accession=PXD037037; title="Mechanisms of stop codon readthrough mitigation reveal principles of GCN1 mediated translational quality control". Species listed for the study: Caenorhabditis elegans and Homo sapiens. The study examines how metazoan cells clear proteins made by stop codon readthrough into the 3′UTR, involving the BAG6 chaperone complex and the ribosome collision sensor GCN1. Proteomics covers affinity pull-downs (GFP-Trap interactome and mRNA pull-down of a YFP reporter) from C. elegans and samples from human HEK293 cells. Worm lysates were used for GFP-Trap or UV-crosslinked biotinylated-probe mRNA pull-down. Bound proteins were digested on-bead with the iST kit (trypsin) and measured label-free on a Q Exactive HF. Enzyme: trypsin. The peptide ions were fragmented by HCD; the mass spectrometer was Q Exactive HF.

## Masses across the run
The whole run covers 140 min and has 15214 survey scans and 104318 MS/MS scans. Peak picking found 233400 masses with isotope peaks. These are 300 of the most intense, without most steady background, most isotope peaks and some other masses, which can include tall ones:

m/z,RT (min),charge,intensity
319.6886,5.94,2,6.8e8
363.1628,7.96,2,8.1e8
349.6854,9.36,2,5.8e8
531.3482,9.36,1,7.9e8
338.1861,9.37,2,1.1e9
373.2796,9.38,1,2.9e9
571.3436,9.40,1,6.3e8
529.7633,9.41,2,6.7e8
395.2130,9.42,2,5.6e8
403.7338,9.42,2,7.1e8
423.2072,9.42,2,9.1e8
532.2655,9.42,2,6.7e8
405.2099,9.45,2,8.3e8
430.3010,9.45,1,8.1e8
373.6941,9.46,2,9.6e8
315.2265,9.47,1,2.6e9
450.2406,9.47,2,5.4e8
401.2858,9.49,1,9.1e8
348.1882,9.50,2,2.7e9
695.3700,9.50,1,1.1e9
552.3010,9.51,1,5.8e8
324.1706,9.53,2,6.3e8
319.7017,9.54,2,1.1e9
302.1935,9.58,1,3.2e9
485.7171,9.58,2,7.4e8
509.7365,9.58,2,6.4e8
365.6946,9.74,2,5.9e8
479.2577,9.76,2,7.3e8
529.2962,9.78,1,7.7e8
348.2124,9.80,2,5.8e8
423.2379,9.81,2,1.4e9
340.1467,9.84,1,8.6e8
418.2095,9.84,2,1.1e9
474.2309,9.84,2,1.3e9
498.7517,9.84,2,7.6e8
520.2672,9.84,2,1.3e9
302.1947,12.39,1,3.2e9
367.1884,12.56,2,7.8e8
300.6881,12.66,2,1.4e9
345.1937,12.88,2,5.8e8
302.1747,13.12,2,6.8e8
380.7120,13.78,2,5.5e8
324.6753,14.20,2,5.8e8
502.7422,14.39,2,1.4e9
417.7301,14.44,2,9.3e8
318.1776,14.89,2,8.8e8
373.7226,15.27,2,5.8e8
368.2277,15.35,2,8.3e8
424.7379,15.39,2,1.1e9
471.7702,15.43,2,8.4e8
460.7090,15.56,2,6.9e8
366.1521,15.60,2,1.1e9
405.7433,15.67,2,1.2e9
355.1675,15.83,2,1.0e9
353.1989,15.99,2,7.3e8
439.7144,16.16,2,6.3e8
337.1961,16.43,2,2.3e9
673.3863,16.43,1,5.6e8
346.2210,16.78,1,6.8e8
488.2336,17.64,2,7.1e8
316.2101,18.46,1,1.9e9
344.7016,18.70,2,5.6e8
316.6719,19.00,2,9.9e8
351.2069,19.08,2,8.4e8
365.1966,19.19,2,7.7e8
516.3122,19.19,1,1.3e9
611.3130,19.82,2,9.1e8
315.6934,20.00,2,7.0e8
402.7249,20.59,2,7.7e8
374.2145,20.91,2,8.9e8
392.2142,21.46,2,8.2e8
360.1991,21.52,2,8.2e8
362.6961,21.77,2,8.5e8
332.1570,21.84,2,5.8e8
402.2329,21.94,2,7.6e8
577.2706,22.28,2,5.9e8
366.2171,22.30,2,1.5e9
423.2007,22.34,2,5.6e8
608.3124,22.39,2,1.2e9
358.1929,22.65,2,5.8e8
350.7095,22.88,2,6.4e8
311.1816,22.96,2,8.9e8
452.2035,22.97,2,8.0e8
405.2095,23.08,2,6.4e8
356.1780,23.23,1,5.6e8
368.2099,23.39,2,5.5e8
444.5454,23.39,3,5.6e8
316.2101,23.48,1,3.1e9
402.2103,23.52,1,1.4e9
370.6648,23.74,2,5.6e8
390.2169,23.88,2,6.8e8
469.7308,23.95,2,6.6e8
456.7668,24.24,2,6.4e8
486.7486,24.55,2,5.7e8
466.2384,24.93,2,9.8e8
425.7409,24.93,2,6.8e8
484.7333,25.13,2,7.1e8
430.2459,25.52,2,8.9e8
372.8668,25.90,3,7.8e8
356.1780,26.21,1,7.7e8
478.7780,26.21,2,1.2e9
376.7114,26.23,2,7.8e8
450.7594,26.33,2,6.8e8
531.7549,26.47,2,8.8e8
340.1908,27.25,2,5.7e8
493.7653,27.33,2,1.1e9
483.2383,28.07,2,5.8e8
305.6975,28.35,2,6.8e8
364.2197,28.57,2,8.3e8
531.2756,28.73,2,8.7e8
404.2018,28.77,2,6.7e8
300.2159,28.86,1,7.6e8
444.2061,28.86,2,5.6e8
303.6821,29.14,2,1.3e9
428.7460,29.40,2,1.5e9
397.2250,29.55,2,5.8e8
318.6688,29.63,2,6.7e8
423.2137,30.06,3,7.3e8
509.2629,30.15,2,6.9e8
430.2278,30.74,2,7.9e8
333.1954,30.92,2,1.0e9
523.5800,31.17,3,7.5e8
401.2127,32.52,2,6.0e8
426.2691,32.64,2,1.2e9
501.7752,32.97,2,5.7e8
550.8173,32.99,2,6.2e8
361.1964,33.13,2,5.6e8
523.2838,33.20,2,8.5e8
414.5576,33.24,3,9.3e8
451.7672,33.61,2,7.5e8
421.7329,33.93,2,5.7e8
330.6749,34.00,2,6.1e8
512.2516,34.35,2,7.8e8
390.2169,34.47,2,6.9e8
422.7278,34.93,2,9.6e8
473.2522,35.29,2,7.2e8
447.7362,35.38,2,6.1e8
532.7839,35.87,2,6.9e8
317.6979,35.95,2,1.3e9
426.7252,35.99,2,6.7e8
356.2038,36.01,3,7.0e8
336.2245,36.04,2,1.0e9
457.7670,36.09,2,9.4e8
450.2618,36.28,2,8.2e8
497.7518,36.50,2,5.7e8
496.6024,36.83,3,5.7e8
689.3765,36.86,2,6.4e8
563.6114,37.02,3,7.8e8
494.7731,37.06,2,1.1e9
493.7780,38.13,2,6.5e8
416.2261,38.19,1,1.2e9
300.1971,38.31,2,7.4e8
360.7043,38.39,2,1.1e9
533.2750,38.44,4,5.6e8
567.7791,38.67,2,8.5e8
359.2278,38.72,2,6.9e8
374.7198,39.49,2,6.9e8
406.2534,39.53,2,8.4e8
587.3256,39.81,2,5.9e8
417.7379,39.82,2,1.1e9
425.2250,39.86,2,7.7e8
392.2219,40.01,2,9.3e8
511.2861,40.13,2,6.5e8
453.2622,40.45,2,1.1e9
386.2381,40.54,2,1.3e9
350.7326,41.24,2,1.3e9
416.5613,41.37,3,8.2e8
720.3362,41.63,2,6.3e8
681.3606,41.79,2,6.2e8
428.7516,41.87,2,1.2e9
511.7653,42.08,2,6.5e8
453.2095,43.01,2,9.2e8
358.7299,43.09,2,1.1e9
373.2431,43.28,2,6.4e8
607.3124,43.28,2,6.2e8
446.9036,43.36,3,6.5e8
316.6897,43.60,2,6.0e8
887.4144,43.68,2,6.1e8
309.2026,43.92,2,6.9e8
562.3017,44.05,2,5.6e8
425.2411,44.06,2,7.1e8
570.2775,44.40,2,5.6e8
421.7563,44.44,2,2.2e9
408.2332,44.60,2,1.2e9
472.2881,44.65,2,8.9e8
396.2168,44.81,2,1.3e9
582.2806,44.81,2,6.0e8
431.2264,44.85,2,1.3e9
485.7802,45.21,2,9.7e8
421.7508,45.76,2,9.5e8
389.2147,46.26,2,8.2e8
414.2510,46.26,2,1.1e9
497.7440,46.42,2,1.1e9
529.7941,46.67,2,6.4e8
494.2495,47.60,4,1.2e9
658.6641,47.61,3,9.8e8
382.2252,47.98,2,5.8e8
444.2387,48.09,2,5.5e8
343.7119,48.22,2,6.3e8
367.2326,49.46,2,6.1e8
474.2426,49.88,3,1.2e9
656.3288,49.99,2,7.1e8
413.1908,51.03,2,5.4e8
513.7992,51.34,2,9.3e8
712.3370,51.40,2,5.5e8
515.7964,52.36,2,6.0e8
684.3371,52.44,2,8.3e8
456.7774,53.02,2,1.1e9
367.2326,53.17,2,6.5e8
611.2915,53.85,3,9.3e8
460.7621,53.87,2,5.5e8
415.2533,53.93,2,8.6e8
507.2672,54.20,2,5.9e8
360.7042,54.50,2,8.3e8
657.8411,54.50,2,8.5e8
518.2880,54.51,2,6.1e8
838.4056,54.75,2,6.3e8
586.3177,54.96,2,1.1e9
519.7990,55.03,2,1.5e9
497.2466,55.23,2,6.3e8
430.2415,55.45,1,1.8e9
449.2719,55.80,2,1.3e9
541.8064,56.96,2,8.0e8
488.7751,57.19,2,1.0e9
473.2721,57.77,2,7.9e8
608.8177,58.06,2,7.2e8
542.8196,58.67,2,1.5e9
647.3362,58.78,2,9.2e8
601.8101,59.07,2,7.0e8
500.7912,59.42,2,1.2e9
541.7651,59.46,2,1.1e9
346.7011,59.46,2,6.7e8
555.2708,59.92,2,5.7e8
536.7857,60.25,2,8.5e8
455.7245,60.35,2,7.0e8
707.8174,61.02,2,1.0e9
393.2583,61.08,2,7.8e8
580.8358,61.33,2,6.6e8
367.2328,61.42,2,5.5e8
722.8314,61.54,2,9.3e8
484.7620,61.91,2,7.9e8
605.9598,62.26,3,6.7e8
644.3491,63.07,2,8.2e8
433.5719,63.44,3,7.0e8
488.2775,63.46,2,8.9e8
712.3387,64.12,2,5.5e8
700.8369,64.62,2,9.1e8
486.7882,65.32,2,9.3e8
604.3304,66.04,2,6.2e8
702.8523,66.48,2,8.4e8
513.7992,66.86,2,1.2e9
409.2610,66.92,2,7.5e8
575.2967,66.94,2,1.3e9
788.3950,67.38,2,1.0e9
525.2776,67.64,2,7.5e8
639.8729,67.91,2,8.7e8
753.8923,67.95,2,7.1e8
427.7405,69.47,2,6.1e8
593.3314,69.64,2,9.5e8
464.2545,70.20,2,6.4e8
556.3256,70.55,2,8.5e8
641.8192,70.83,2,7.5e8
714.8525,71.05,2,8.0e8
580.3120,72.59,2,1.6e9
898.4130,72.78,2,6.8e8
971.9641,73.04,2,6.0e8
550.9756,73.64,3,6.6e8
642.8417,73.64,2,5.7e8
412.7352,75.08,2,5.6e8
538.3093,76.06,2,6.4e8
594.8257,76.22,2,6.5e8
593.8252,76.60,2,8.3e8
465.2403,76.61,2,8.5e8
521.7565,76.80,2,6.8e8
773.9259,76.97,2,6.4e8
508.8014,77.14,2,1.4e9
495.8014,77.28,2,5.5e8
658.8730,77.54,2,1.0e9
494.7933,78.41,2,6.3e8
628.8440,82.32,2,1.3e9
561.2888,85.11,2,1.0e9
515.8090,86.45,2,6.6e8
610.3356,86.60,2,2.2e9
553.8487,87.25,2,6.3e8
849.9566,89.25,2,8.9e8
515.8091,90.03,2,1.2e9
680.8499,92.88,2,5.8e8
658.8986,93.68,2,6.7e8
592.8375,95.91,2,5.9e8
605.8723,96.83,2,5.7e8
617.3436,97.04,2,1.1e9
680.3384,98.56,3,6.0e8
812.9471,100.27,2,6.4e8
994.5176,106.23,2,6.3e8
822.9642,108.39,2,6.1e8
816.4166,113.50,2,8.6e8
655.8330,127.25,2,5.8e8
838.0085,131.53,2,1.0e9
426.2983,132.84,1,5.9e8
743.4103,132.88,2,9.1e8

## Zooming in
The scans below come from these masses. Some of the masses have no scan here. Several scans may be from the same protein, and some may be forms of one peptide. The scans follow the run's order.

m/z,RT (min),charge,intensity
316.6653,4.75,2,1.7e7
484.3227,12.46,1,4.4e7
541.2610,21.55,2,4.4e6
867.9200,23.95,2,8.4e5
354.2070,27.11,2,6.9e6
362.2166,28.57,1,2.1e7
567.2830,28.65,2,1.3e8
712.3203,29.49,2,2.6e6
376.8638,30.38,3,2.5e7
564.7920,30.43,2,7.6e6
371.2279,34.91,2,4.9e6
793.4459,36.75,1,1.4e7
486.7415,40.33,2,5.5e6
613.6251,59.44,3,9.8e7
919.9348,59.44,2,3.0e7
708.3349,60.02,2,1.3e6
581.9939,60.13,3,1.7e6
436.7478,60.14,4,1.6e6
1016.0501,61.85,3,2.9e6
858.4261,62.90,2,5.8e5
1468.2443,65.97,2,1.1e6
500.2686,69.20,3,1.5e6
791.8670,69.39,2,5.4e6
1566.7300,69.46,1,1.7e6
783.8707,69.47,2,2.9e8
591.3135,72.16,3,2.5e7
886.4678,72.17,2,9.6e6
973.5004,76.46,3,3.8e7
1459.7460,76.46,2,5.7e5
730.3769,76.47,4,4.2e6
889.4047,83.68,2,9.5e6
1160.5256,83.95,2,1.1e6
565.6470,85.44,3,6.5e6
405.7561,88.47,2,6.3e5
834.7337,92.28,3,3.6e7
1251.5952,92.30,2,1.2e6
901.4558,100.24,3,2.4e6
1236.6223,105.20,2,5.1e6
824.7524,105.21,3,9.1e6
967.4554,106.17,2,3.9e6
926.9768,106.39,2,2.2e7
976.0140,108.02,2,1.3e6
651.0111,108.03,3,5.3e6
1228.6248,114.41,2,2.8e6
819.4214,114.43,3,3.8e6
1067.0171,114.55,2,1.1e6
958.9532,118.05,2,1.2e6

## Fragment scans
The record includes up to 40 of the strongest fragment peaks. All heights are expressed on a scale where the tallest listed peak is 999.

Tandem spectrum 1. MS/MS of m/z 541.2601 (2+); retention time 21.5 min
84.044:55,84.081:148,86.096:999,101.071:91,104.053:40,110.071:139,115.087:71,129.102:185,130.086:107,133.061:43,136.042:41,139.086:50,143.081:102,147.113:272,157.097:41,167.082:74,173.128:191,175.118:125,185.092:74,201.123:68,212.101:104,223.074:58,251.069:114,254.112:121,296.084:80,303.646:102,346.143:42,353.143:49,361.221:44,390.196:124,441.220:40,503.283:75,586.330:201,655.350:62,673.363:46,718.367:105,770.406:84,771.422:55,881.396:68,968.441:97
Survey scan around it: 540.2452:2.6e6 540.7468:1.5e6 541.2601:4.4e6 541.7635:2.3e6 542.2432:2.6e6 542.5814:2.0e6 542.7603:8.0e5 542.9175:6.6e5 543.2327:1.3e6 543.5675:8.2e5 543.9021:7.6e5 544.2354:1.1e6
Candidate peptides:
#1 LSM(diox)SQLNEK [90%]
From: ATP-dependent RNA helicase A (DHX9, Q08211, Homo sapiens)
Annotation: 147.11 = y1 | 390.20 = y3 | 503.28 = y4 | 718.37 = y6 | 881.40 = y7 | 968.44 = y8 | 201.12 = b2 | 129.10 = y1-H2O | 130.09 = y1-NH3 | 346.14 = b3-H2O | 173.13 = a2 | 223.07 = internal-SM(diox)-CO | 251.07 = internal-SM(diox) | 84.04 = immonium E-H2O | 84.08 = immonium K-NH3 | 86.10 = immonium L/I | 101.07 = immonium Q | 104.05 = immonium M

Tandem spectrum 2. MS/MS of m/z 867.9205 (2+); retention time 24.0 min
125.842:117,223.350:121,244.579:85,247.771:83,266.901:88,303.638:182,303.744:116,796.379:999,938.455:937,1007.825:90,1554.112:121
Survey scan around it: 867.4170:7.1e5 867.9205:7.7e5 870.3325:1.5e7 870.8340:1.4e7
Candidate peptides: unassigned

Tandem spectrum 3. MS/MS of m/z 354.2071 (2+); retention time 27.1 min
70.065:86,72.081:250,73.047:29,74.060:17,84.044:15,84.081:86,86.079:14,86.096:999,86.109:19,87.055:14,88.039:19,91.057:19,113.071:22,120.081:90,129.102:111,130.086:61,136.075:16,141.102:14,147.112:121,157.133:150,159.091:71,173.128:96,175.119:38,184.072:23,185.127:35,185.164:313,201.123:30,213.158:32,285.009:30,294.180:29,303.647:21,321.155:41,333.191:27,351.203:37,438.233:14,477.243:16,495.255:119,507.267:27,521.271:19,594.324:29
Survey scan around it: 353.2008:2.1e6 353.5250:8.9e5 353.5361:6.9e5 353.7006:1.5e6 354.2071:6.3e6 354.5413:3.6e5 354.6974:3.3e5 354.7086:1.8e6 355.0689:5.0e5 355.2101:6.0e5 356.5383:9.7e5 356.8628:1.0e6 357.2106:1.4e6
Candidate peptides:
#1 LVGSGFK [99%]
From: Metalloreductase STEAP3 (STEAP3, Q658P3, Homo sapiens)
Annotation: 147.11 = y1 | 294.18 = y2 | 351.20 = y3 | 438.23 = y4 | 495.26 = y5 | 594.32 = y6 | 213.16 = b2 | 129.10 = y1-H2O | 130.09 = y1-NH3 | 333.19 = y3-H2O | 477.24 = y5-H2O | 185.16 = a2 | 72.08 = immonium V | 84.08 = immonium K-NH3 | 86.10 = immonium L/I | 120.08 = immonium F

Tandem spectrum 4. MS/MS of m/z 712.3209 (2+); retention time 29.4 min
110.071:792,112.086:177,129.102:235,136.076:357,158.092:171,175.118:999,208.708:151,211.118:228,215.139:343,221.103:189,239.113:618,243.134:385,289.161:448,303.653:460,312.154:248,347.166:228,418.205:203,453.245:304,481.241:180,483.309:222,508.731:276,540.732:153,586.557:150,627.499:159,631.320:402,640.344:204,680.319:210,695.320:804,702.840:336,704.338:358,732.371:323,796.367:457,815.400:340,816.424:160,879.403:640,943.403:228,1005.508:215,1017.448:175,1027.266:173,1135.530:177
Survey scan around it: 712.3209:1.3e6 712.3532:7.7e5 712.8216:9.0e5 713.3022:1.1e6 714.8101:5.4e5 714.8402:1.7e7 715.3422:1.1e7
Candidate peptides:
#1 LETHM(ox)TPEM(ox)FR [75%]
#2 anything else [25%]
From: ATP-dependent RNA helicase A (DHX9, Q08211, Homo sapiens), if the peptide is right
Annotation: 175.12 = y1 | 695.32 = y5 | 796.37 = y6 | 943.40 = y7 | 540.73 = y8^2 | 243.13 = b2 | 481.24 = b4 | 158.09 = y1-NH3 | 631.32 = y5-CH4SO | 732.37 = y6-CH4SO | 879.40 = y7-CH4SO | 508.73 = y8-CH4SO^2 | 215.14 = a2 | 453.25 = a4 | 680.32 = p-CH4SO^2 | 110.07 = immonium H | 112.09 = immonium R-NH3

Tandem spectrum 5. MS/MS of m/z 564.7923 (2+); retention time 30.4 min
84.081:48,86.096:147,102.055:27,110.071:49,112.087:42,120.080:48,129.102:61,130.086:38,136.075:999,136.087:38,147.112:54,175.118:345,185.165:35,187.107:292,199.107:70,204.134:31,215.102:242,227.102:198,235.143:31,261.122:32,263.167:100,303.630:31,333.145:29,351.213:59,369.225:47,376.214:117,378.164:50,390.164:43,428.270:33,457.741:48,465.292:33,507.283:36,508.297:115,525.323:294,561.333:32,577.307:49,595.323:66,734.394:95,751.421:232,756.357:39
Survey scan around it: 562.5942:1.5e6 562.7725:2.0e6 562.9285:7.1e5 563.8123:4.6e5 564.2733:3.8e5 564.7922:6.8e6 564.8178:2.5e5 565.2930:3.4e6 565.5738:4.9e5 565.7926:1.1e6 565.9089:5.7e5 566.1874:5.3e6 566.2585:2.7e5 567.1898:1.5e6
Candidate peptides:
#1 DVYPEPPRR [99%]
From: NADH dehydrogenase [ubiquinone] 1 beta subcomplex subunit 10 (NDUFB10, O96000, Homo sapiens)
Annotation: 175.12 = y1 | 428.27 = y3 | 525.32 = y4 | 263.17 = y4^2 | 751.42 = y6 | 376.21 = y6^2 | 457.74 = y7^2 | 507.28 = y8^2 | 215.10 = b2 | 378.16 = b3 | 508.30 = y4-NH3 | 734.39 = y6-NH3 | 187.11 = a2 | 199.11 = internal-PE-CO | 227.10 = internal-PE | 261.12 = internal-YP | 351.21 = internal-PPR | 390.16 = internal-YPE | 577.31 = internal-PEPPR | 102.06 = immonium E | 112.09 = immonium R-NH3 | 136.08 = immonium Y

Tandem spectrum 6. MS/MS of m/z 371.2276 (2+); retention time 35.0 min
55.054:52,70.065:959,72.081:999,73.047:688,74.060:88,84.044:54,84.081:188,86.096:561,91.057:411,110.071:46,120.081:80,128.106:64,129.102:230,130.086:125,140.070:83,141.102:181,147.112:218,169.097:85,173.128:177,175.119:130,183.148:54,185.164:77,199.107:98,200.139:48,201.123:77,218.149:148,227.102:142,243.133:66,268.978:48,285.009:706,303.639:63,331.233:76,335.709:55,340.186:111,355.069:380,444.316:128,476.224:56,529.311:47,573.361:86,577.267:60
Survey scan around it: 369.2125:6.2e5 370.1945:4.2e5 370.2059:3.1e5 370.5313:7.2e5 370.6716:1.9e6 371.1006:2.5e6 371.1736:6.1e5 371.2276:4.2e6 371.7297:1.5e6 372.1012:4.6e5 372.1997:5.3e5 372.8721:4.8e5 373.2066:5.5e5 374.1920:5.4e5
Candidate peptides:
#1 APELLAK [95%]
From: Cullin-2 (CUL2, Q13617, Homo sapiens)
Annotation: 147.11 = y1 | 218.15 = y2 | 331.23 = y3 | 444.32 = y4 | 573.36 = y5 | 335.71 = y6^2 | 169.10 = b2 | 129.10 = y1-H2O | 130.09 = y1-NH3 | 200.14 = y2-H2O | 201.12 = y2-NH3 | 141.10 = a2 | 340.19 = internal-PEL | 70.07 = immonium P | 84.04 = immonium E-H2O | 84.08 = immonium K-NH3 | 86.10 = immonium L/I

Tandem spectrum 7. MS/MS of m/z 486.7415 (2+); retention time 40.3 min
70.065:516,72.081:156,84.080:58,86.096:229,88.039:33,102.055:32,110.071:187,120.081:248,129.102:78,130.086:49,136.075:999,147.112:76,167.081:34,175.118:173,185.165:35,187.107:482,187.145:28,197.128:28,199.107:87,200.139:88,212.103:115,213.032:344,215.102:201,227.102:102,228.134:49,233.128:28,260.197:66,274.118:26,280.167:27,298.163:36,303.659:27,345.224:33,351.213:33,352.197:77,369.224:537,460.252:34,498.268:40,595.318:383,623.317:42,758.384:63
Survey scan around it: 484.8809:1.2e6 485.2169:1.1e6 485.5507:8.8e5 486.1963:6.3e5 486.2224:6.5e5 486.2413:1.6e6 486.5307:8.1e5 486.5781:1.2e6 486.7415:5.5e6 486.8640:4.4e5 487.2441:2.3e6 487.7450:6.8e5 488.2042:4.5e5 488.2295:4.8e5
Against scan 5, the neutral mass is about 156.10 Da lighter. The peaks in common include that scan's b2 and y1. Moved by the same mass, divided by the ion's charge: that scan's y4 to 369.22 (y3 here), y6 to 595.32 (y5 here), y6^2 to 298.16 (y5^2 here).
Candidate peptides:
#1 DVYPEPPR [99%]
From: NADH dehydrogenase [ubiquinone] 1 beta subcomplex subunit 10 (NDUFB10, O96000, Homo sapiens)
Annotation: 175.12 = y1 | 369.22 = y3 | 498.27 = y4 | 595.32 = y5 | 298.16 = y5^2 | 758.38 = y6 | 215.10 = b2 | 351.21 = y3-H2O | 352.20 = y3-NH3 | 88.04 = a1 | 187.11 = a2 | 199.11 = internal-PE-CO | 227.10 = internal-PE | 70.07 = immonium P | 72.08 = immonium V | 102.06 = immonium E | 136.08 = immonium Y

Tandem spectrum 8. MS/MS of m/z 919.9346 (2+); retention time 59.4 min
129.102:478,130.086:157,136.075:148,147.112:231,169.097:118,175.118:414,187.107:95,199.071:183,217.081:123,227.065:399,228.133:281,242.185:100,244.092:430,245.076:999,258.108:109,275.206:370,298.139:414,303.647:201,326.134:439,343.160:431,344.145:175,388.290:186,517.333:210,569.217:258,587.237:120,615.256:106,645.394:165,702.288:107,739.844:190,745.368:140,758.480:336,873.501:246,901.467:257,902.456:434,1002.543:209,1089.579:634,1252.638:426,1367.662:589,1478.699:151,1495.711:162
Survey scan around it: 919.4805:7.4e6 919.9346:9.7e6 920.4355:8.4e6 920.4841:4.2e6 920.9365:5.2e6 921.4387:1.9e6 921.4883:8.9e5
Candidate peptides:
#1 EDVQDYSEDLQEIKK [99%]
From: Mitochondrial proton/calcium exchanger protein (LETM1, O95202, Homo sapiens)
Annotation: 147.11 = y1 | 275.21 = y2 | 388.29 = y3 | 517.33 = y4 | 645.39 = y5 | 758.48 = y6 | 873.50 = y7 | 1002.54 = y8 | 1089.58 = y9 | 1252.64 = y10 | 1367.66 = y11 | 1495.71 = y12 | 245.08 = b2 | 344.15 = b3 | 129.10 = y1-H2O | 130.09 = y1-NH3 | 1478.70 = y12-NH3 | 227.07 = b2-H2O | 326.13 = b3-H2O | 569.22 = b5-H2O | 217.08 = a2 | 228.13 = internal-VQ | 242.19 = internal-IK | 244.09 = internal-QD | 258.11 = internal-QE | 343.16 = internal-DVQ | 136.08 = immonium Y

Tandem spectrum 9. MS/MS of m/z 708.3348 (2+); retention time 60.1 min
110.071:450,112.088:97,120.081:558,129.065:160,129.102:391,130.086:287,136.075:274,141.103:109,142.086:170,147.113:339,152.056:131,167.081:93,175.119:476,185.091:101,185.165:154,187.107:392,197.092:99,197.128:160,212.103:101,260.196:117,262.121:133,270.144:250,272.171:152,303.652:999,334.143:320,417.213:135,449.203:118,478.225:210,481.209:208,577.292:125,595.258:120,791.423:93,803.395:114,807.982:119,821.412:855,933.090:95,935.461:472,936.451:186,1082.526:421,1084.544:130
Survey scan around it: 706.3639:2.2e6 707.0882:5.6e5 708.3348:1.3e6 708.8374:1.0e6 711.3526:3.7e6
Candidate peptides:
#1 M(ox)K(cm)FNPFVTSDR [75%]
#2 anything else [25%]
From: Ribosomal protein uL24-like (RPL26L1, Q9UNX3, Homo sapiens) (or a close relative), if the peptide is right
Annotation: 175.12 = y1 | 478.23 = y4 | 577.29 = y5 | 821.41 = y7 | 935.46 = y8 | 1082.53 = y9 | 334.14 = b2 | 481.21 = b3 | 595.26 = b4 | 803.40 = y7-H2O | 270.14 = b2-CH4SO | 417.21 = b3-CH4SO | 112.09 = immonium R-NH3 | 120.08 = immonium F

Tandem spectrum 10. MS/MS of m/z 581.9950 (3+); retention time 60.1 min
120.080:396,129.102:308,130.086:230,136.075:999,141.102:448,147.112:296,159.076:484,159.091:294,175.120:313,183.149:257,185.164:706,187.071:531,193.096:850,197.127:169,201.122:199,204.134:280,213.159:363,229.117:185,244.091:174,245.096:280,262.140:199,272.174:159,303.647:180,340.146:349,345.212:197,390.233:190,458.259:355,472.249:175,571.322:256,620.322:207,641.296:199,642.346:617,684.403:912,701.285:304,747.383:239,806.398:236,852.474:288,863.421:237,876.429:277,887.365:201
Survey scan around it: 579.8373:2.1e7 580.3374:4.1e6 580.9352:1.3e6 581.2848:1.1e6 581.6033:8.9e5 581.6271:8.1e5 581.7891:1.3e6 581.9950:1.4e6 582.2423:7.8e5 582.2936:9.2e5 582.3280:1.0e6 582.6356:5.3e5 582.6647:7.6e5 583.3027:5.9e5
Candidate peptides:
#1 LRSDVIHAPLPSPVDK [99%]
From: Sarcolemmal membrane-associated protein (SLMAP, Q14BN4, Homo sapiens)
Annotation: 147.11 = y1 | 262.14 = y2 | 458.26 = y4 | 642.35 = y6 | 852.47 = y8 | 472.25 = b4 | 571.32 = b5 | 684.40 = b6 | 129.10 = y1-H2O | 130.09 = y1-NH3

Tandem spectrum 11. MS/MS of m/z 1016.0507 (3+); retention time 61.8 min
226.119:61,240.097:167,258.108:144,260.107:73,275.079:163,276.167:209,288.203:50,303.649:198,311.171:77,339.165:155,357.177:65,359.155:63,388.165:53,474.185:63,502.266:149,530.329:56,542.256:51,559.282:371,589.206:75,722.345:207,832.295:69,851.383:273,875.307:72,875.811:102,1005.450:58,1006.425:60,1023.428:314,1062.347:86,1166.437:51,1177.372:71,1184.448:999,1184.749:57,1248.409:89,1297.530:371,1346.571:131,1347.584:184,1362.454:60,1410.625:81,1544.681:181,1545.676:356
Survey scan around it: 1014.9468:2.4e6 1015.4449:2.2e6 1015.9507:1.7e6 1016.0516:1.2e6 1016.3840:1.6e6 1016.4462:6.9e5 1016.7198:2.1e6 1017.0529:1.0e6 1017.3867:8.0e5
Candidate peptides: not identified

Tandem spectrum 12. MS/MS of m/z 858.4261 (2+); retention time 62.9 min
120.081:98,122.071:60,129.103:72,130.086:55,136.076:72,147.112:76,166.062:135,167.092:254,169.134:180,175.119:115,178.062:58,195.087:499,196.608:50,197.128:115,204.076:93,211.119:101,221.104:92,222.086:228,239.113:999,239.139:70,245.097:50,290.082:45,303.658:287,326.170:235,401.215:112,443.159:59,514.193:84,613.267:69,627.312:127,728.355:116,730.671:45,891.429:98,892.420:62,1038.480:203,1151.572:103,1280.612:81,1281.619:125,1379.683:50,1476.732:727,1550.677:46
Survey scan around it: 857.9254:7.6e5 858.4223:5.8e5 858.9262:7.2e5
Candidate peptides: no confident match

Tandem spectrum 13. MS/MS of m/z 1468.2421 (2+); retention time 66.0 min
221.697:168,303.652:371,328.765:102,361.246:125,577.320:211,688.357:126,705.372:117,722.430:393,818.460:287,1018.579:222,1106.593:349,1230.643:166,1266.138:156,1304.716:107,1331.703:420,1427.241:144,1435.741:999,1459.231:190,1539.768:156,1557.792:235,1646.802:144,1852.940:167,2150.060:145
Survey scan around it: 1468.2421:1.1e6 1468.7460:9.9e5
Candidate peptides:
#1 VVAAPQRPGTEPQPEM(ox)PDTVLQSETLK at M+1 [90%]
From: Mitochondrial proton/calcium exchanger protein (LETM1, O95202, Homo sapiens)
Annotation: 361.25 = y3 | 577.32 = y5 | 705.37 = y6 | 818.46 = y7 | 1018.58 = y9 | 1230.64 = y11 | 722.43 = b7 | 1106.59 = b11 | 1331.70 = b13 | 1557.79 = b15 | 688.36 = y6-NH3 | 1539.77 = b15-H2O | 1435.74 = p-CH4SO^2 | 1459.23 = p-NH3^2

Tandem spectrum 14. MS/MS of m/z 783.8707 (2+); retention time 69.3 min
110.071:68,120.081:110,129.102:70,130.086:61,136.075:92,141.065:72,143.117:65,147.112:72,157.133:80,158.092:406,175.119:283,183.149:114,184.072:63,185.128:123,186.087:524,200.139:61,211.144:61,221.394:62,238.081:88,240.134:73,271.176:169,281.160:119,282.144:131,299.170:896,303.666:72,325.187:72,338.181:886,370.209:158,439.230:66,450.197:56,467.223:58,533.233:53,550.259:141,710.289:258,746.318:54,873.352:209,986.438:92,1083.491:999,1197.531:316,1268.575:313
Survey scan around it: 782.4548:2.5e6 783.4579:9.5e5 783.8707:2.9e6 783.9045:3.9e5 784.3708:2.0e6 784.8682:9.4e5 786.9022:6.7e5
Candidate peptides:
#1 NALANPLYC(cam)PDYR [99%]
From: Cytochrome b-c1 complex subunit 2, mitochondrial (UQCRC2, P22695, Homo sapiens)
Annotation: 175.12 = y1 | 338.18 = y2 | 550.26 = y4 | 710.29 = y5 | 873.35 = y6 | 986.44 = y7 | 1083.49 = y8 | 1197.53 = y9 | 1268.58 = y10 | 186.09 = b2 | 299.17 = b3 | 370.21 = b4 | 533.23 = y4-NH3 | 281.16 = b3-H2O | 282.14 = b3-NH3 | 467.22 = b5-NH3 | 158.09 = a2 | 271.18 = a3 | 157.13 = internal-AL-CO | 183.15 = internal-PL-CO | 185.13 = internal-AL | 211.14 = internal-PL | 325.19 = internal-NPL | 746.32 = internal-PLYC(cam)PD | 136.08 = immonium Y

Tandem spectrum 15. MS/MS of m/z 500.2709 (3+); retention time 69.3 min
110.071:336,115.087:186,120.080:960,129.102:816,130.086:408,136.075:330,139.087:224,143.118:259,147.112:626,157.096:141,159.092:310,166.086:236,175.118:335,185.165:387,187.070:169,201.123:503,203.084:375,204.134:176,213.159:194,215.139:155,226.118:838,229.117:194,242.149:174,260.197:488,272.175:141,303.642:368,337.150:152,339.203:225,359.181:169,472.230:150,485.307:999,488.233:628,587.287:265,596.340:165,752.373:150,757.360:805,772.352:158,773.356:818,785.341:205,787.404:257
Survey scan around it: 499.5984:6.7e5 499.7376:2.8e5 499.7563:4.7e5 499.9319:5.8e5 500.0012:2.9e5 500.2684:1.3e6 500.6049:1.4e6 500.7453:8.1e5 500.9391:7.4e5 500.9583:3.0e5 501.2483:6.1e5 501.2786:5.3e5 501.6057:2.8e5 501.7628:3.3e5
Candidate peptides:
#1 RW(ox)EVADLQPQLK [75%]
#2 anything else [25%]
From: Cytochrome b-c1 complex subunit 2, mitochondrial (UQCRC2, P22695, Homo sapiens), if the peptide is right
Annotation: 147.11 = y1 | 260.20 = y2 | 485.31 = y4 | 359.18 = b2 | 587.29 = b4 | 773.36 = b6 | 129.10 = y1-H2O | 130.09 = y1-NH3 | 596.34 = y5-NH3 | 339.20 = internal-LQP | 159.09 = immonium W

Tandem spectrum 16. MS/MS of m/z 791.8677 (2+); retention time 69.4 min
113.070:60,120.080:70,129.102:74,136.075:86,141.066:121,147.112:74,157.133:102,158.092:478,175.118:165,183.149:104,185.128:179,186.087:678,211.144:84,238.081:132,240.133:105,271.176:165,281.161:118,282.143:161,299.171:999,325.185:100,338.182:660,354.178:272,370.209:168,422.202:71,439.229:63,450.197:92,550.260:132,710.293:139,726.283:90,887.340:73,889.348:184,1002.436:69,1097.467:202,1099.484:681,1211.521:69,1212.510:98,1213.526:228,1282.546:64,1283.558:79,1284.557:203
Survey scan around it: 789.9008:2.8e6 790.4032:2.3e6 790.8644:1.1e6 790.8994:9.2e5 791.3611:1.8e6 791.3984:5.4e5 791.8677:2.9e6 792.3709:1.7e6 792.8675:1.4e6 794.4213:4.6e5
Candidate peptides: unidentified

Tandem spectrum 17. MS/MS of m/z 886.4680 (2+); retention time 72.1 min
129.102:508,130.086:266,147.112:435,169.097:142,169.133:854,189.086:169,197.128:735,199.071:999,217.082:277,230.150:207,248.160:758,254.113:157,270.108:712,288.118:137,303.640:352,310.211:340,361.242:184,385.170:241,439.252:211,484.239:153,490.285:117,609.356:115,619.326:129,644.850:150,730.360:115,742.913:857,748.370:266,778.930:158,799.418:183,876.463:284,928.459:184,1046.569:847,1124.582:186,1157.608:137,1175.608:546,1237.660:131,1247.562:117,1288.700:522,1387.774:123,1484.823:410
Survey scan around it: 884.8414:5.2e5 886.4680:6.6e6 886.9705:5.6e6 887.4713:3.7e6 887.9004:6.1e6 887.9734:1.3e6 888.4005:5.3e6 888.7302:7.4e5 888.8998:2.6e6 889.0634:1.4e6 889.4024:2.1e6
Candidate peptides:
#1 DTAPVLEGLKEEEITK [99%]
From: Mitochondrial proton/calcium exchanger protein (LETM1, O95202, Homo sapiens)
Annotation: 147.11 = y1 | 248.16 = y2 | 361.24 = y3 | 490.29 = y4 | 619.33 = y5 | 748.37 = y6 | 876.46 = y7 | 1046.57 = y9 | 1175.61 = y10 | 1288.70 = y11 | 644.85 = y11^2 | 1387.77 = y12 | 1484.82 = y13 | 742.91 = y13^2 | 217.08 = b2 | 288.12 = b3 | 385.17 = b4 | 484.24 = b5 | 129.10 = y1-H2O | 130.09 = y1-NH3 | 230.15 = y2-H2O | 730.36 = y6-H2O | 1157.61 = y10-H2O | 199.07 = b2-H2O | 270.11 = b3-H2O | 189.09 = a2 | 169.10 = internal-AP | 169.13 = internal-PV-CO | 197.13 = internal-PV | 310.21 = internal-PVL | 439.25 = internal-PVLE | 609.36 = internal-PVLEGL

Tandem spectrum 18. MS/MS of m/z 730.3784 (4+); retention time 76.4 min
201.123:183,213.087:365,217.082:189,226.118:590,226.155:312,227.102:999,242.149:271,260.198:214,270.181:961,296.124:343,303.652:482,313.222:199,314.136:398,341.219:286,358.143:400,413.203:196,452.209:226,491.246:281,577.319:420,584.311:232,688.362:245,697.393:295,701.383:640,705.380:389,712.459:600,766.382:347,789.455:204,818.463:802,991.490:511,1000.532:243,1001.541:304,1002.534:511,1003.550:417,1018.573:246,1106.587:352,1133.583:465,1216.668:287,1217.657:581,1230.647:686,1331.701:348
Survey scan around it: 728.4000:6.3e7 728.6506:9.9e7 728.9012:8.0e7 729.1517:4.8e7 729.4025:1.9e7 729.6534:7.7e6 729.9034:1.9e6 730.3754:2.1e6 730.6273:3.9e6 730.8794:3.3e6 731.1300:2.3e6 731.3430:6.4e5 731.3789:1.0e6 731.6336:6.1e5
Candidate peptides:
#1 VVAAPQRPGTEPQPEMPDTVLQSETLK [90%]
From: Mitochondrial proton/calcium exchanger protein (LETM1, O95202, Homo sapiens)
Annotation: 260.20 = y2 | 577.32 = y5 | 705.38 = y6 | 818.46 = y7 | 1018.57 = y9 | 1133.58 = y10 | 1230.65 = y11 | 270.18 = b3 | 341.22 = b4 | 1106.59 = b11 | 1331.70 = b13 | 688.36 = y6-NH3 | 1001.54 = y9-NH3 | 313.22 = a4 | 242.15 = internal-VAA | 296.12 = internal-PDT-H2O | 314.14 = internal-PDT | 358.14 = internal-PEM | 413.20 = internal-PDTV | 452.21 = internal-EPQP

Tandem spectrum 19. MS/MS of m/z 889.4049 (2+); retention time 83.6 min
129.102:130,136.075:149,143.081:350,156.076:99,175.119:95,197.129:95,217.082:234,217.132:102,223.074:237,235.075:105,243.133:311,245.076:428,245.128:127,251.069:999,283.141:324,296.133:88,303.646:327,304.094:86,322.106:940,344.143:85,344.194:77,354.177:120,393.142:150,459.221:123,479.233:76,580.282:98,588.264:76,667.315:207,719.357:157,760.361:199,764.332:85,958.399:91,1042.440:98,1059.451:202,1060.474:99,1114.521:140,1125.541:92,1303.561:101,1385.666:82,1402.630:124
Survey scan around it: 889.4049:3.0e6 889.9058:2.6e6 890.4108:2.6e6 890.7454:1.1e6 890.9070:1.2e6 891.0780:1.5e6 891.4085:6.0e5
Candidate peptides:
#1 SM(diox)AASGNLGHTPFVDEL [90%]
From: Cytochrome b-c1 complex subunit 2, mitochondrial (UQCRC2, P22695, Homo sapiens)
Annotation: 719.36 = y6 | 479.23 = y8^2 | 1385.67 = y13 | 251.07 = b2 | 322.11 = b3 | 393.14 = b4 | 958.40 = b10 | 1059.45 = b11 | 1303.56 = b13 | 1402.63 = b14 | 243.13 = y2-H2O | 304.09 = b3-H2O | 223.07 = a2 | 143.08 = internal-AA | 217.08 = internal-DE-CO | 217.13 = internal-PF-CO | 235.08 = internal-M(diox)A | 245.08 = internal-DE | 245.13 = internal-PF | 296.13 = internal-GHT | 344.14 = internal-VDE | 344.19 = internal-PFV | 459.22 = internal-PFVD | 588.26 = internal-PFVDE

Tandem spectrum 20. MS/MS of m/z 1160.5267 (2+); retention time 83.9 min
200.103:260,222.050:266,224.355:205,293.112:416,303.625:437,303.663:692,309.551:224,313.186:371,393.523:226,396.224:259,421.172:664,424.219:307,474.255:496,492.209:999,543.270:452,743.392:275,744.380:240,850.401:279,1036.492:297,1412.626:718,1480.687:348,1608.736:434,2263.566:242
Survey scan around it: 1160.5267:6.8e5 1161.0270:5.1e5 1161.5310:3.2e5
Candidate peptides: unknown

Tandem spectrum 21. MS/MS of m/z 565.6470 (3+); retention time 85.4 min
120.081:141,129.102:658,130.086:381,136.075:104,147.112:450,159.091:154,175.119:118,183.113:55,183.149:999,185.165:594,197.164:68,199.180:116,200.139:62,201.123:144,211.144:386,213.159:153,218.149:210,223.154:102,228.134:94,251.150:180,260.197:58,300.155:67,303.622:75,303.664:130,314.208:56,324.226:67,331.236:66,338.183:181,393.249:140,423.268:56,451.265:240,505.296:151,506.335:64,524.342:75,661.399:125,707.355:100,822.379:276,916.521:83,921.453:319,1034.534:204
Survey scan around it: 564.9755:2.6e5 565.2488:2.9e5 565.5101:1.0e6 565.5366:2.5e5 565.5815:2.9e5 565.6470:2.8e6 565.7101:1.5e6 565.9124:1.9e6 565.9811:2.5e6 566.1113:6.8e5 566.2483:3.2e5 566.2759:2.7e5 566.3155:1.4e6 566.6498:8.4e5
Candidate peptides:
#1 PLISLHLVDSDSSLAK [99%]
From: Metalloreductase STEAP3 (STEAP3, Q658P3, Homo sapiens)
Annotation: 147.11 = y1 | 218.15 = y2 | 331.24 = y3 | 505.30 = y5 | 707.36 = y7 | 822.38 = y8 | 921.45 = y9 | 1034.53 = y10 | 211.14 = b2 | 324.23 = b3 | 524.34 = b5 | 661.40 = b6 | 129.10 = y1-H2O | 130.09 = y1-NH3 | 200.14 = y2-H2O | 201.12 = y2-NH3 | 314.21 = y3-NH3 | 393.25 = b4-H2O | 506.34 = b5-H2O | 183.15 = a2 | 185.17 = internal-LV-CO | 213.16 = internal-LV | 223.15 = internal-LH-CO | 251.15 = internal-LH | 338.18 = internal-SLH | 451.27 = internal-ISLH

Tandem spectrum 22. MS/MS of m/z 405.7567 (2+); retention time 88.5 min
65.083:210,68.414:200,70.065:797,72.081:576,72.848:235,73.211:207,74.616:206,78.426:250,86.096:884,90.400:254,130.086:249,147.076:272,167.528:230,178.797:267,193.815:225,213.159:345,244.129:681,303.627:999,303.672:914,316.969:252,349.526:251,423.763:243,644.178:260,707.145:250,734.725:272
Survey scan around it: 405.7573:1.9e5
Candidate peptides: no confident match

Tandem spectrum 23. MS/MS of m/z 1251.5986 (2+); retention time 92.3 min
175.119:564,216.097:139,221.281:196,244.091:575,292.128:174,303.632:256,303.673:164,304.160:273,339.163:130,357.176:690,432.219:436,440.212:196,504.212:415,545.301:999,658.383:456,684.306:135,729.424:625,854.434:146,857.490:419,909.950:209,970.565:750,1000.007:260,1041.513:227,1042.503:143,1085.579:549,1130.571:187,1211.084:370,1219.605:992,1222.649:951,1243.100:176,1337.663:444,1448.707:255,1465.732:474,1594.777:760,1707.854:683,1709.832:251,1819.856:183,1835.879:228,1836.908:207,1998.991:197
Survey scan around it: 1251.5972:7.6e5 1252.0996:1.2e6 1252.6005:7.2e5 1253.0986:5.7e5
Candidate peptides:
#1 NELM(ox)YQLEQDHDLQAILQER [99%]
From: ATP-dependent RNA helicase A (DHX9, Q08211, Homo sapiens)
Annotation: 175.12 = y1 | 304.16 = y2 | 432.22 = y3 | 545.30 = y4 | 658.38 = y5 | 729.42 = y6 | 857.49 = y7 | 970.57 = y8 | 1085.58 = y9 | 1222.65 = y10 | 1337.66 = y11 | 1465.73 = y12 | 1594.78 = y13 | 1707.85 = y14 | 854.43 = y14^2 | 1998.99 = y16 | 1000.01 = y16^2 | 244.09 = b2 | 357.18 = b3 | 504.21 = b4 | 1448.71 = y12-NH3 | 909.95 = y15-NH3^2 | 339.16 = b3-H2O | 440.21 = b4-CH4SO | 216.10 = a2 | 1219.61 = p-CH4SO^2 | 1243.10 = p-NH3^2 | 292.13 = internal-YQ

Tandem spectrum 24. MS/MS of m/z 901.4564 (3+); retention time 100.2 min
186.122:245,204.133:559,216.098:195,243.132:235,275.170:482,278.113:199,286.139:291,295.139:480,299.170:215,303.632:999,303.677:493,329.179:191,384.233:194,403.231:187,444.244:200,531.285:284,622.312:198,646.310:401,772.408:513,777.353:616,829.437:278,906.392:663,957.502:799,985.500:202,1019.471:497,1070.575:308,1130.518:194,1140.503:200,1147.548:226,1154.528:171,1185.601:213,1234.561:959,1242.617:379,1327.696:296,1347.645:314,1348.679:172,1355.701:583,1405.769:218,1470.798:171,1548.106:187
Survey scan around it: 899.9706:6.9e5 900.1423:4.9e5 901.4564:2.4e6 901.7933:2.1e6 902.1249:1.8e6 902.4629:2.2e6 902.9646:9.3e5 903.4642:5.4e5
Candidate peptides:
#1 RVQQM(ox)IGQIDGLISQLEMDQQAGK [99%]
From: Mitochondrial proton/calcium exchanger protein (LETM1, O95202, Homo sapiens)
Annotation: 204.13 = y2 | 275.17 = y3 | 403.23 = y4 | 531.29 = y5 | 646.31 = y6 | 777.35 = y7 | 906.39 = y8 | 1019.47 = y9 | 1147.55 = y10 | 1234.56 = y11 | 1347.65 = y12 | 384.23 = b3 | 772.41 = b6 | 829.44 = b7 | 1070.58 = b9 | 1185.60 = b10 | 1242.62 = b11 | 1355.70 = b12 | 186.12 = y2-H2O | 1130.52 = y10-NH3 | 216.10 = internal-SQ | 243.13 = internal-LE | 286.14 = internal-IDG | 299.17 = internal-IGQ | 329.18 = internal-ISQ

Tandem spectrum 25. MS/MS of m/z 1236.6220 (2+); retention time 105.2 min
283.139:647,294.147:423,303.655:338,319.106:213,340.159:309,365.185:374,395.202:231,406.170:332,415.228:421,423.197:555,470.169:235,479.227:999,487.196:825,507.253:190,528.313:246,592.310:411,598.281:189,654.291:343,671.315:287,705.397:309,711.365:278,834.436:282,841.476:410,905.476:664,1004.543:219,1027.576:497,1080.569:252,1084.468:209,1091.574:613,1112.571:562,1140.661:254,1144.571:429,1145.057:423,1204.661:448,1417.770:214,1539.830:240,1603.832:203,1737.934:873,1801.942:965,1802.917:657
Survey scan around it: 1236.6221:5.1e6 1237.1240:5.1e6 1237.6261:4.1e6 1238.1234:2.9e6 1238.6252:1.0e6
Candidate peptides:
#1 LAPANGM(ox)PTGENVISVAELINAM(ox)K [99%]
From: Mitochondrial proton/calcium exchanger protein (LETM1, O95202, Homo sapiens)
Annotation: 294.15 = y2 | 365.19 = y3 | 479.23 = y4 | 592.31 = y5 | 705.40 = y6 | 834.44 = y7 | 905.48 = y8 | 1004.54 = y9 | 1091.57 = y10 | 1204.66 = y11 | 1417.77 = y13 | 1603.83 = y15 | 1801.94 = y17 | 1144.57 = y22^2 | 671.32 = b7 | 415.23 = y4-CH4SO | 528.31 = y5-CH4SO | 841.48 = y8-CH4SO | 1027.58 = y10-CH4SO | 1140.66 = y11-CH4SO | 1539.83 = y15-CH4SO | 1737.93 = y17-CH4SO | 1112.57 = y22-CH4SO^2 | 507.25 = b6-NH3 | 654.29 = b7-NH3 | 283.14 = internal-PAN | 319.11 = internal-NGM(ox) | 340.16 = internal-PANG | 487.20 = internal-PANGM(ox) | 598.28 = internal-PTGENV

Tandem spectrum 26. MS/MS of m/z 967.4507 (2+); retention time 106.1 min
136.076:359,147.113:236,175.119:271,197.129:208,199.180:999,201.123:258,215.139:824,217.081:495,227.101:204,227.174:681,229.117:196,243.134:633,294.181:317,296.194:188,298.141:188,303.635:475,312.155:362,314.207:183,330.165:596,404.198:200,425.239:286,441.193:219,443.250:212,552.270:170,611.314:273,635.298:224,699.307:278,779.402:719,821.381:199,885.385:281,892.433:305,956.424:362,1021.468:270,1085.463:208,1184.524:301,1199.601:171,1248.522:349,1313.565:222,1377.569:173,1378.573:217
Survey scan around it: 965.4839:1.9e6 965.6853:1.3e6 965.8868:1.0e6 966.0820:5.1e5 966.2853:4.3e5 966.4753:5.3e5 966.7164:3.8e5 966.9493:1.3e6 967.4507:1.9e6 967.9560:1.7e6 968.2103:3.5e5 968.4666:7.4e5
Candidate peptides:
#1 LLSELEYEAWM(ox)EEFK at M+1 [99%]
From: Metalloendopeptidase OMA1, mitochondrial (OMA1, Q96E52, Homo sapiens)
Annotation: 147.11 = y1 | 294.18 = y2 | 552.27 = y4 | 699.31 = y5 | 885.39 = y6 | 956.42 = y7 | 1085.46 = y8 | 1248.52 = y9 | 1377.57 = y10 | 227.17 = b2 | 314.21 = b3 | 443.25 = b4 | 821.38 = y6-CH4SO | 1021.47 = y8-CH4SO | 1184.52 = y9-CH4SO | 1313.57 = y10-CH4SO | 296.19 = b3-H2O | 425.24 = b4-H2O | 199.18 = a2 | 312.16 = internal-LSE-H2O | 330.17 = internal-LSE | 136.08 = immonium Y | 1378.57 = y10 isotope

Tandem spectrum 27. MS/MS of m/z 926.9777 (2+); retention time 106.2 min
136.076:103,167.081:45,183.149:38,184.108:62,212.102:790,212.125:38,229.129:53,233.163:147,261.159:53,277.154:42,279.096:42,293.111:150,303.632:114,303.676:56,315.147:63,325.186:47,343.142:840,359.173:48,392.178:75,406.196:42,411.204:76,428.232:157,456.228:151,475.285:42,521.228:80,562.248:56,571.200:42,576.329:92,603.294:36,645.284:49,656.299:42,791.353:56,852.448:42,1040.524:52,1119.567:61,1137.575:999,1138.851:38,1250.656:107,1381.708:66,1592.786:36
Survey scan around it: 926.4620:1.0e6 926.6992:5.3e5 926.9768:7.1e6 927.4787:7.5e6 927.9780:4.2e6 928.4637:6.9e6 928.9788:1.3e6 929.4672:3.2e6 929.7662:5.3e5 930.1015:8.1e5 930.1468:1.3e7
Candidate peptides:
#1 LFPNMLPSTFETQSLK [99%]
From: Mitochondrial proton/calcium exchanger protein (LETM1, O95202, Homo sapiens)
Annotation: 475.29 = y4 | 576.33 = y5 | 852.45 = y7 | 1040.52 = y9 | 1137.58 = y10 | 1250.66 = y11 | 1381.71 = y12 | 1592.79 = y14 | 261.16 = b2 | 603.29 = b5 | 1119.57 = y10-H2O | 233.16 = a2 | 343.14 = internal-PNM | 359.17 = internal-FPN | 456.23 = internal-PNML | 562.25 = internal-PSTFE

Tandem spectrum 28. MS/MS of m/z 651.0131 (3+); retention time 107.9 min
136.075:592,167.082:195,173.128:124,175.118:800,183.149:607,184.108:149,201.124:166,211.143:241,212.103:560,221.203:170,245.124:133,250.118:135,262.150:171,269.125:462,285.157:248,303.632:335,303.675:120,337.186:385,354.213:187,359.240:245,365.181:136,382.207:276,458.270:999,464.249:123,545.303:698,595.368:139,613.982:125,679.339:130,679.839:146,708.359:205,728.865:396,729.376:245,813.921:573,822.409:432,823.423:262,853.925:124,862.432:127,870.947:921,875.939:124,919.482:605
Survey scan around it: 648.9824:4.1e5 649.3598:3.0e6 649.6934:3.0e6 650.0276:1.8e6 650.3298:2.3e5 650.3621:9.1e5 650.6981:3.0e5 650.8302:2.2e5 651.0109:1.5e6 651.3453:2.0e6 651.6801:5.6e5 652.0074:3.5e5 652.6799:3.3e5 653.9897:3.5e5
Candidate peptides:
#1 LPNGLVIASLENYSPVSR and a sodium ion in place of a proton (+21.982 Da), position not fixed by the fragments [90%]
From: Cytochrome b-c1 complex subunit 2, mitochondrial (UQCRC2, P22695, Homo sapiens)
Annotation: 175.12 = y1 | 262.15 = y2 | 458.27 = y4 | 545.30 = y5 | 708.36 = y6 | 822.41 = y7 | 679.34 = y12^2 | 728.87 = y13^2 | 813.92 = y15^2 | 870.95 = y16^2 | 211.14 = b2 | 382.21 = b4 | 245.12 = y2-NH3 | 862.43 = y16-NH3^2 | 365.18 = b4-NH3 | 183.15 = a2 | 354.21 = a4 | 173.13 = internal-SL-CO | 184.11 = internal-PN-CO | 201.12 = internal-SL | 212.10 = internal-PN | 269.13 = internal-PNG | 285.16 = internal-NGL | 136.08 = immonium Y | 679.84 = y12^2 isotope

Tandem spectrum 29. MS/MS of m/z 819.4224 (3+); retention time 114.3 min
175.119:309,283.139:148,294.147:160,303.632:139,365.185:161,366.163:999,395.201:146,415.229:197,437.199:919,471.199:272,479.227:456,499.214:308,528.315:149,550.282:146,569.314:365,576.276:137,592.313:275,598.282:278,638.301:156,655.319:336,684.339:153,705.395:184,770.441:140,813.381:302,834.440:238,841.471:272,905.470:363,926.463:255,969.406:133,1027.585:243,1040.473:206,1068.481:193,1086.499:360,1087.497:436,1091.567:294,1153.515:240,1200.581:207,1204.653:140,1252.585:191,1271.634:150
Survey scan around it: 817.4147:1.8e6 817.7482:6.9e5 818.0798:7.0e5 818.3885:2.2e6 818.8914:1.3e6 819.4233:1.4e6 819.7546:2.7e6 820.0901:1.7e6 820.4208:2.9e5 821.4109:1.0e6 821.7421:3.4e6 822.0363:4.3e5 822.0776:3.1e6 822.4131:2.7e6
Compared with scan 25, this peptide measures about 15.98 Da lighter. Recurring here: that scan's y3, y4, y5, y6, y7, y8, y10 and y11. Shifted by that mass: that scan's b7 to 655.32.
Candidate peptides:
#1 LAPANGMPTGENVISVAELINAM(ox)K [90%]
From: Mitochondrial proton/calcium exchanger protein (LETM1, O95202, Homo sapiens)
Annotation: 294.15 = y2 | 365.19 = y3 | 479.23 = y4 | 592.31 = y5 | 705.40 = y6 | 834.44 = y7 | 905.47 = y8 | 1091.57 = y10 | 1204.65 = y11 | 655.32 = b7 | 1153.52 = b12 | 1252.59 = b13 | 415.23 = y4-CH4SO | 528.32 = y5-CH4SO | 770.44 = y7-CH4SO | 841.47 = y8-CH4SO | 638.30 = b7-NH3 | 283.14 = internal-PAN | 471.20 = internal-PANGM | 499.21 = internal-PTGEN | 598.28 = internal-PTGENV

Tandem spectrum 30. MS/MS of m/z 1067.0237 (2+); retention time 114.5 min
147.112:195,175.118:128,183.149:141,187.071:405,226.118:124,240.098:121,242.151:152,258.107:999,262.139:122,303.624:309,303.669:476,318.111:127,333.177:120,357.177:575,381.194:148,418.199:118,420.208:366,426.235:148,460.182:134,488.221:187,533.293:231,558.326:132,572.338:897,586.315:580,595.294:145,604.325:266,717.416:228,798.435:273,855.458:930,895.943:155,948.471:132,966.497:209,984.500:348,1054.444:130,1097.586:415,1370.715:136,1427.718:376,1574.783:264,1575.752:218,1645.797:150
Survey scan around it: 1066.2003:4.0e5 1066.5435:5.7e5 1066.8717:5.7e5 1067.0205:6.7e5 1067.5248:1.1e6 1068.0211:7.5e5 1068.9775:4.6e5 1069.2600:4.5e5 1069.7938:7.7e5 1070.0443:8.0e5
Candidate peptides:
#1 DAAVMAFGC(cam)ILEGPEPSQLK [99%]
From: Importin subunit beta-1 (KPNB1, Q14974, Homo sapiens)
Annotation: 147.11 = y1 | 572.34 = y5 | 798.44 = y7 | 855.46 = y8 | 984.50 = y9 | 1097.59 = y10 | 1370.72 = y12 | 1427.72 = y13 | 1574.78 = y14 | 187.07 = b2 | 258.11 = b3 | 357.18 = b4 | 488.22 = b5 | 966.50 = y9-H2O | 240.10 = b3-H2O | 242.15 = internal-QL | 426.24 = internal-PSQL

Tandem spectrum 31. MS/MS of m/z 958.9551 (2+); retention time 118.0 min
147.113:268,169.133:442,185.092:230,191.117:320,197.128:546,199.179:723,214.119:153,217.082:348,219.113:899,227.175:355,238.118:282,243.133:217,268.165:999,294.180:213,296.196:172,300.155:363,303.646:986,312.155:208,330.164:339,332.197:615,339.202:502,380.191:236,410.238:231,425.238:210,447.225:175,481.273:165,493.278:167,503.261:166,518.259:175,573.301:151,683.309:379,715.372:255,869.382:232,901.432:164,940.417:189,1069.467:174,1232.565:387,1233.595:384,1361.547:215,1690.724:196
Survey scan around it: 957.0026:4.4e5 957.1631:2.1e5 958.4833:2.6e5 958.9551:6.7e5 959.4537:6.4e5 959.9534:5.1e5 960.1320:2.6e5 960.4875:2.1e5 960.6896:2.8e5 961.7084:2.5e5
Candidate peptides:
#1 LLSELEYEAWMEEFK [99%]
From: Metalloendopeptidase OMA1, mitochondrial (OMA1, Q96E52, Homo sapiens)
Annotation: 147.11 = y1 | 294.18 = y2 | 683.31 = y5 | 869.38 = y6 | 940.42 = y7 | 1069.47 = y8 | 1361.55 = y10 | 1690.72 = y13 | 227.18 = b2 | 296.20 = b3-H2O | 425.24 = b4-H2O | 199.18 = a2 | 312.16 = internal-LSE-H2O | 330.16 = internal-LSE

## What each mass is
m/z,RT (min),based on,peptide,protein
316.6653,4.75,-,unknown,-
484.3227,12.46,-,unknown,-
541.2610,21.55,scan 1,LSM(diox)SQLNEK,DHX9
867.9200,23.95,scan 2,unknown,-
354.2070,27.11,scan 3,LVGSGFK,STEAP3
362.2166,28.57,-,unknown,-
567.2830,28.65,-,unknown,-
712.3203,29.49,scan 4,LETHM(ox)TPEM(ox)FR (uncertain),"DHX9, if the peptide is right"
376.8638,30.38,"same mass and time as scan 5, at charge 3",DVYPEPPRR,NDUFB10
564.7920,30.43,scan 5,DVYPEPPRR,NDUFB10
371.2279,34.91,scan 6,APELLAK,CUL2
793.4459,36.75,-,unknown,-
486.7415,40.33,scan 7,DVYPEPPR,NDUFB10
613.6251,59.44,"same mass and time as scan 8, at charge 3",EDVQDYSEDLQEIKK,LETM1
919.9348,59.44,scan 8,EDVQDYSEDLQEIKK,LETM1
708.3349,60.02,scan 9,M(ox)K(cm)FNPFVTSDR (uncertain),"RPL26L1 (or a close relative), if the peptide is right"
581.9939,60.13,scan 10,LRSDVIHAPLPSPVDK,SLMAP
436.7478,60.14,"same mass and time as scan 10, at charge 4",LRSDVIHAPLPSPVDK,SLMAP
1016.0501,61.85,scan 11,unknown,-
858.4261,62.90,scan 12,unknown,-
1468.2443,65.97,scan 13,VVAAPQRPGTEPQPEM(ox)PDTVLQSETLK at M+1,LETM1
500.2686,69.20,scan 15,RW(ox)EVADLQPQLK (uncertain),"UQCRC2, if the peptide is right"
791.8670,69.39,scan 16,unknown,-
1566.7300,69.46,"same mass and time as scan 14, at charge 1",NALANPLYC(cam)PDYR,UQCRC2
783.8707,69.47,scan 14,NALANPLYC(cam)PDYR,UQCRC2
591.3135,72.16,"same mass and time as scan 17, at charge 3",DTAPVLEGLKEEEITK,LETM1
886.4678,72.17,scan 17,DTAPVLEGLKEEEITK,LETM1
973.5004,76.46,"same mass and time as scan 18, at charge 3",VVAAPQRPGTEPQPEMPDTVLQSETLK,LETM1
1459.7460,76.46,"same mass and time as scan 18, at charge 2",VVAAPQRPGTEPQPEMPDTVLQSETLK,LETM1
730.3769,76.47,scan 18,VVAAPQRPGTEPQPEMPDTVLQSETLK,LETM1
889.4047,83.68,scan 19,SM(diox)AASGNLGHTPFVDEL,UQCRC2
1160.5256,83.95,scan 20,unknown,-
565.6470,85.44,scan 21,PLISLHLVDSDSSLAK,STEAP3
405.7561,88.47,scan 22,unknown,-
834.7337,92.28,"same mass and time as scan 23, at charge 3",NELM(ox)YQLEQDHDLQAILQER,DHX9
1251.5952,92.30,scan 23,NELM(ox)YQLEQDHDLQAILQER,DHX9
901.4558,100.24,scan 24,RVQQM(ox)IGQIDGLISQLEMDQQAGK,LETM1
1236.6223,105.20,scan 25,LAPANGM(ox)PTGENVISVAELINAM(ox)K,LETM1
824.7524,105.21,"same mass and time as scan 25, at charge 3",LAPANGM(ox)PTGENVISVAELINAM(ox)K,LETM1
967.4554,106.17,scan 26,LLSELEYEAWM(ox)EEFK at M+1,OMA1
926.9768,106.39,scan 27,LFPNMLPSTFETQSLK,LETM1
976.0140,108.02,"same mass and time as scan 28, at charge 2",LPNGLVIASLENYSPVSR + a sodium ion in place of a proton (+21.982 Da) (site open),UQCRC2
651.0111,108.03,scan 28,"LPNGLVIASLENYSPVSR and a sodium ion in place of a proton (+21.982 Da), position not fixed by the fragments",UQCRC2
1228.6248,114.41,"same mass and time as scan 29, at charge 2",LAPANGMPTGENVISVAELINAM(ox)K,LETM1
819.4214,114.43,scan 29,LAPANGMPTGENVISVAELINAM(ox)K,LETM1
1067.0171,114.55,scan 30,DAAVMAFGC(cam)ILEGPEPSQLK,KPNB1
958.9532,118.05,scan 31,LLSELEYEAWMEEFK,OMA1

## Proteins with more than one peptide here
- Scans 1 and 23: 2 peptides of ATP-dependent RNA helicase A (DHX9, Q08211, Homo sapiens). These scans cover residues 366-385 and 622-630 of its 1270 residues. Scan 4 may belong here too.
- Scans 3 and 21: 2 peptides of Metalloreductase STEAP3 (STEAP3, Q658P3, Homo sapiens). These scans cover residues 8-23 and 47-53 of its 488 residues.
- Scans 5 and 7: 2 peptides of NADH dehydrogenase [ubiquinone] 1 beta subcomplex subunit 10 (NDUFB10, O96000, Homo sapiens). These scans cover residues 8-16 of its 172 residues.
- Scans 8, 13, 17, 18, 24, 25, 27 and 29: 6 peptides of Mitochondrial proton/calcium exchanger protein (LETM1, O95202, Homo sapiens). These scans cover residues 231-246, 500-542, 574-588 and 611-658 of its 739 residues.
- Scans 14, 19 and 28: 3 peptides of Cytochrome b-c1 complex subunit 2, mitochondrial (UQCRC2, P22695, Homo sapiens). These scans cover residues 43-60, 184-196 and 437-453 of its 453 residues. Scan 15 may belong here too.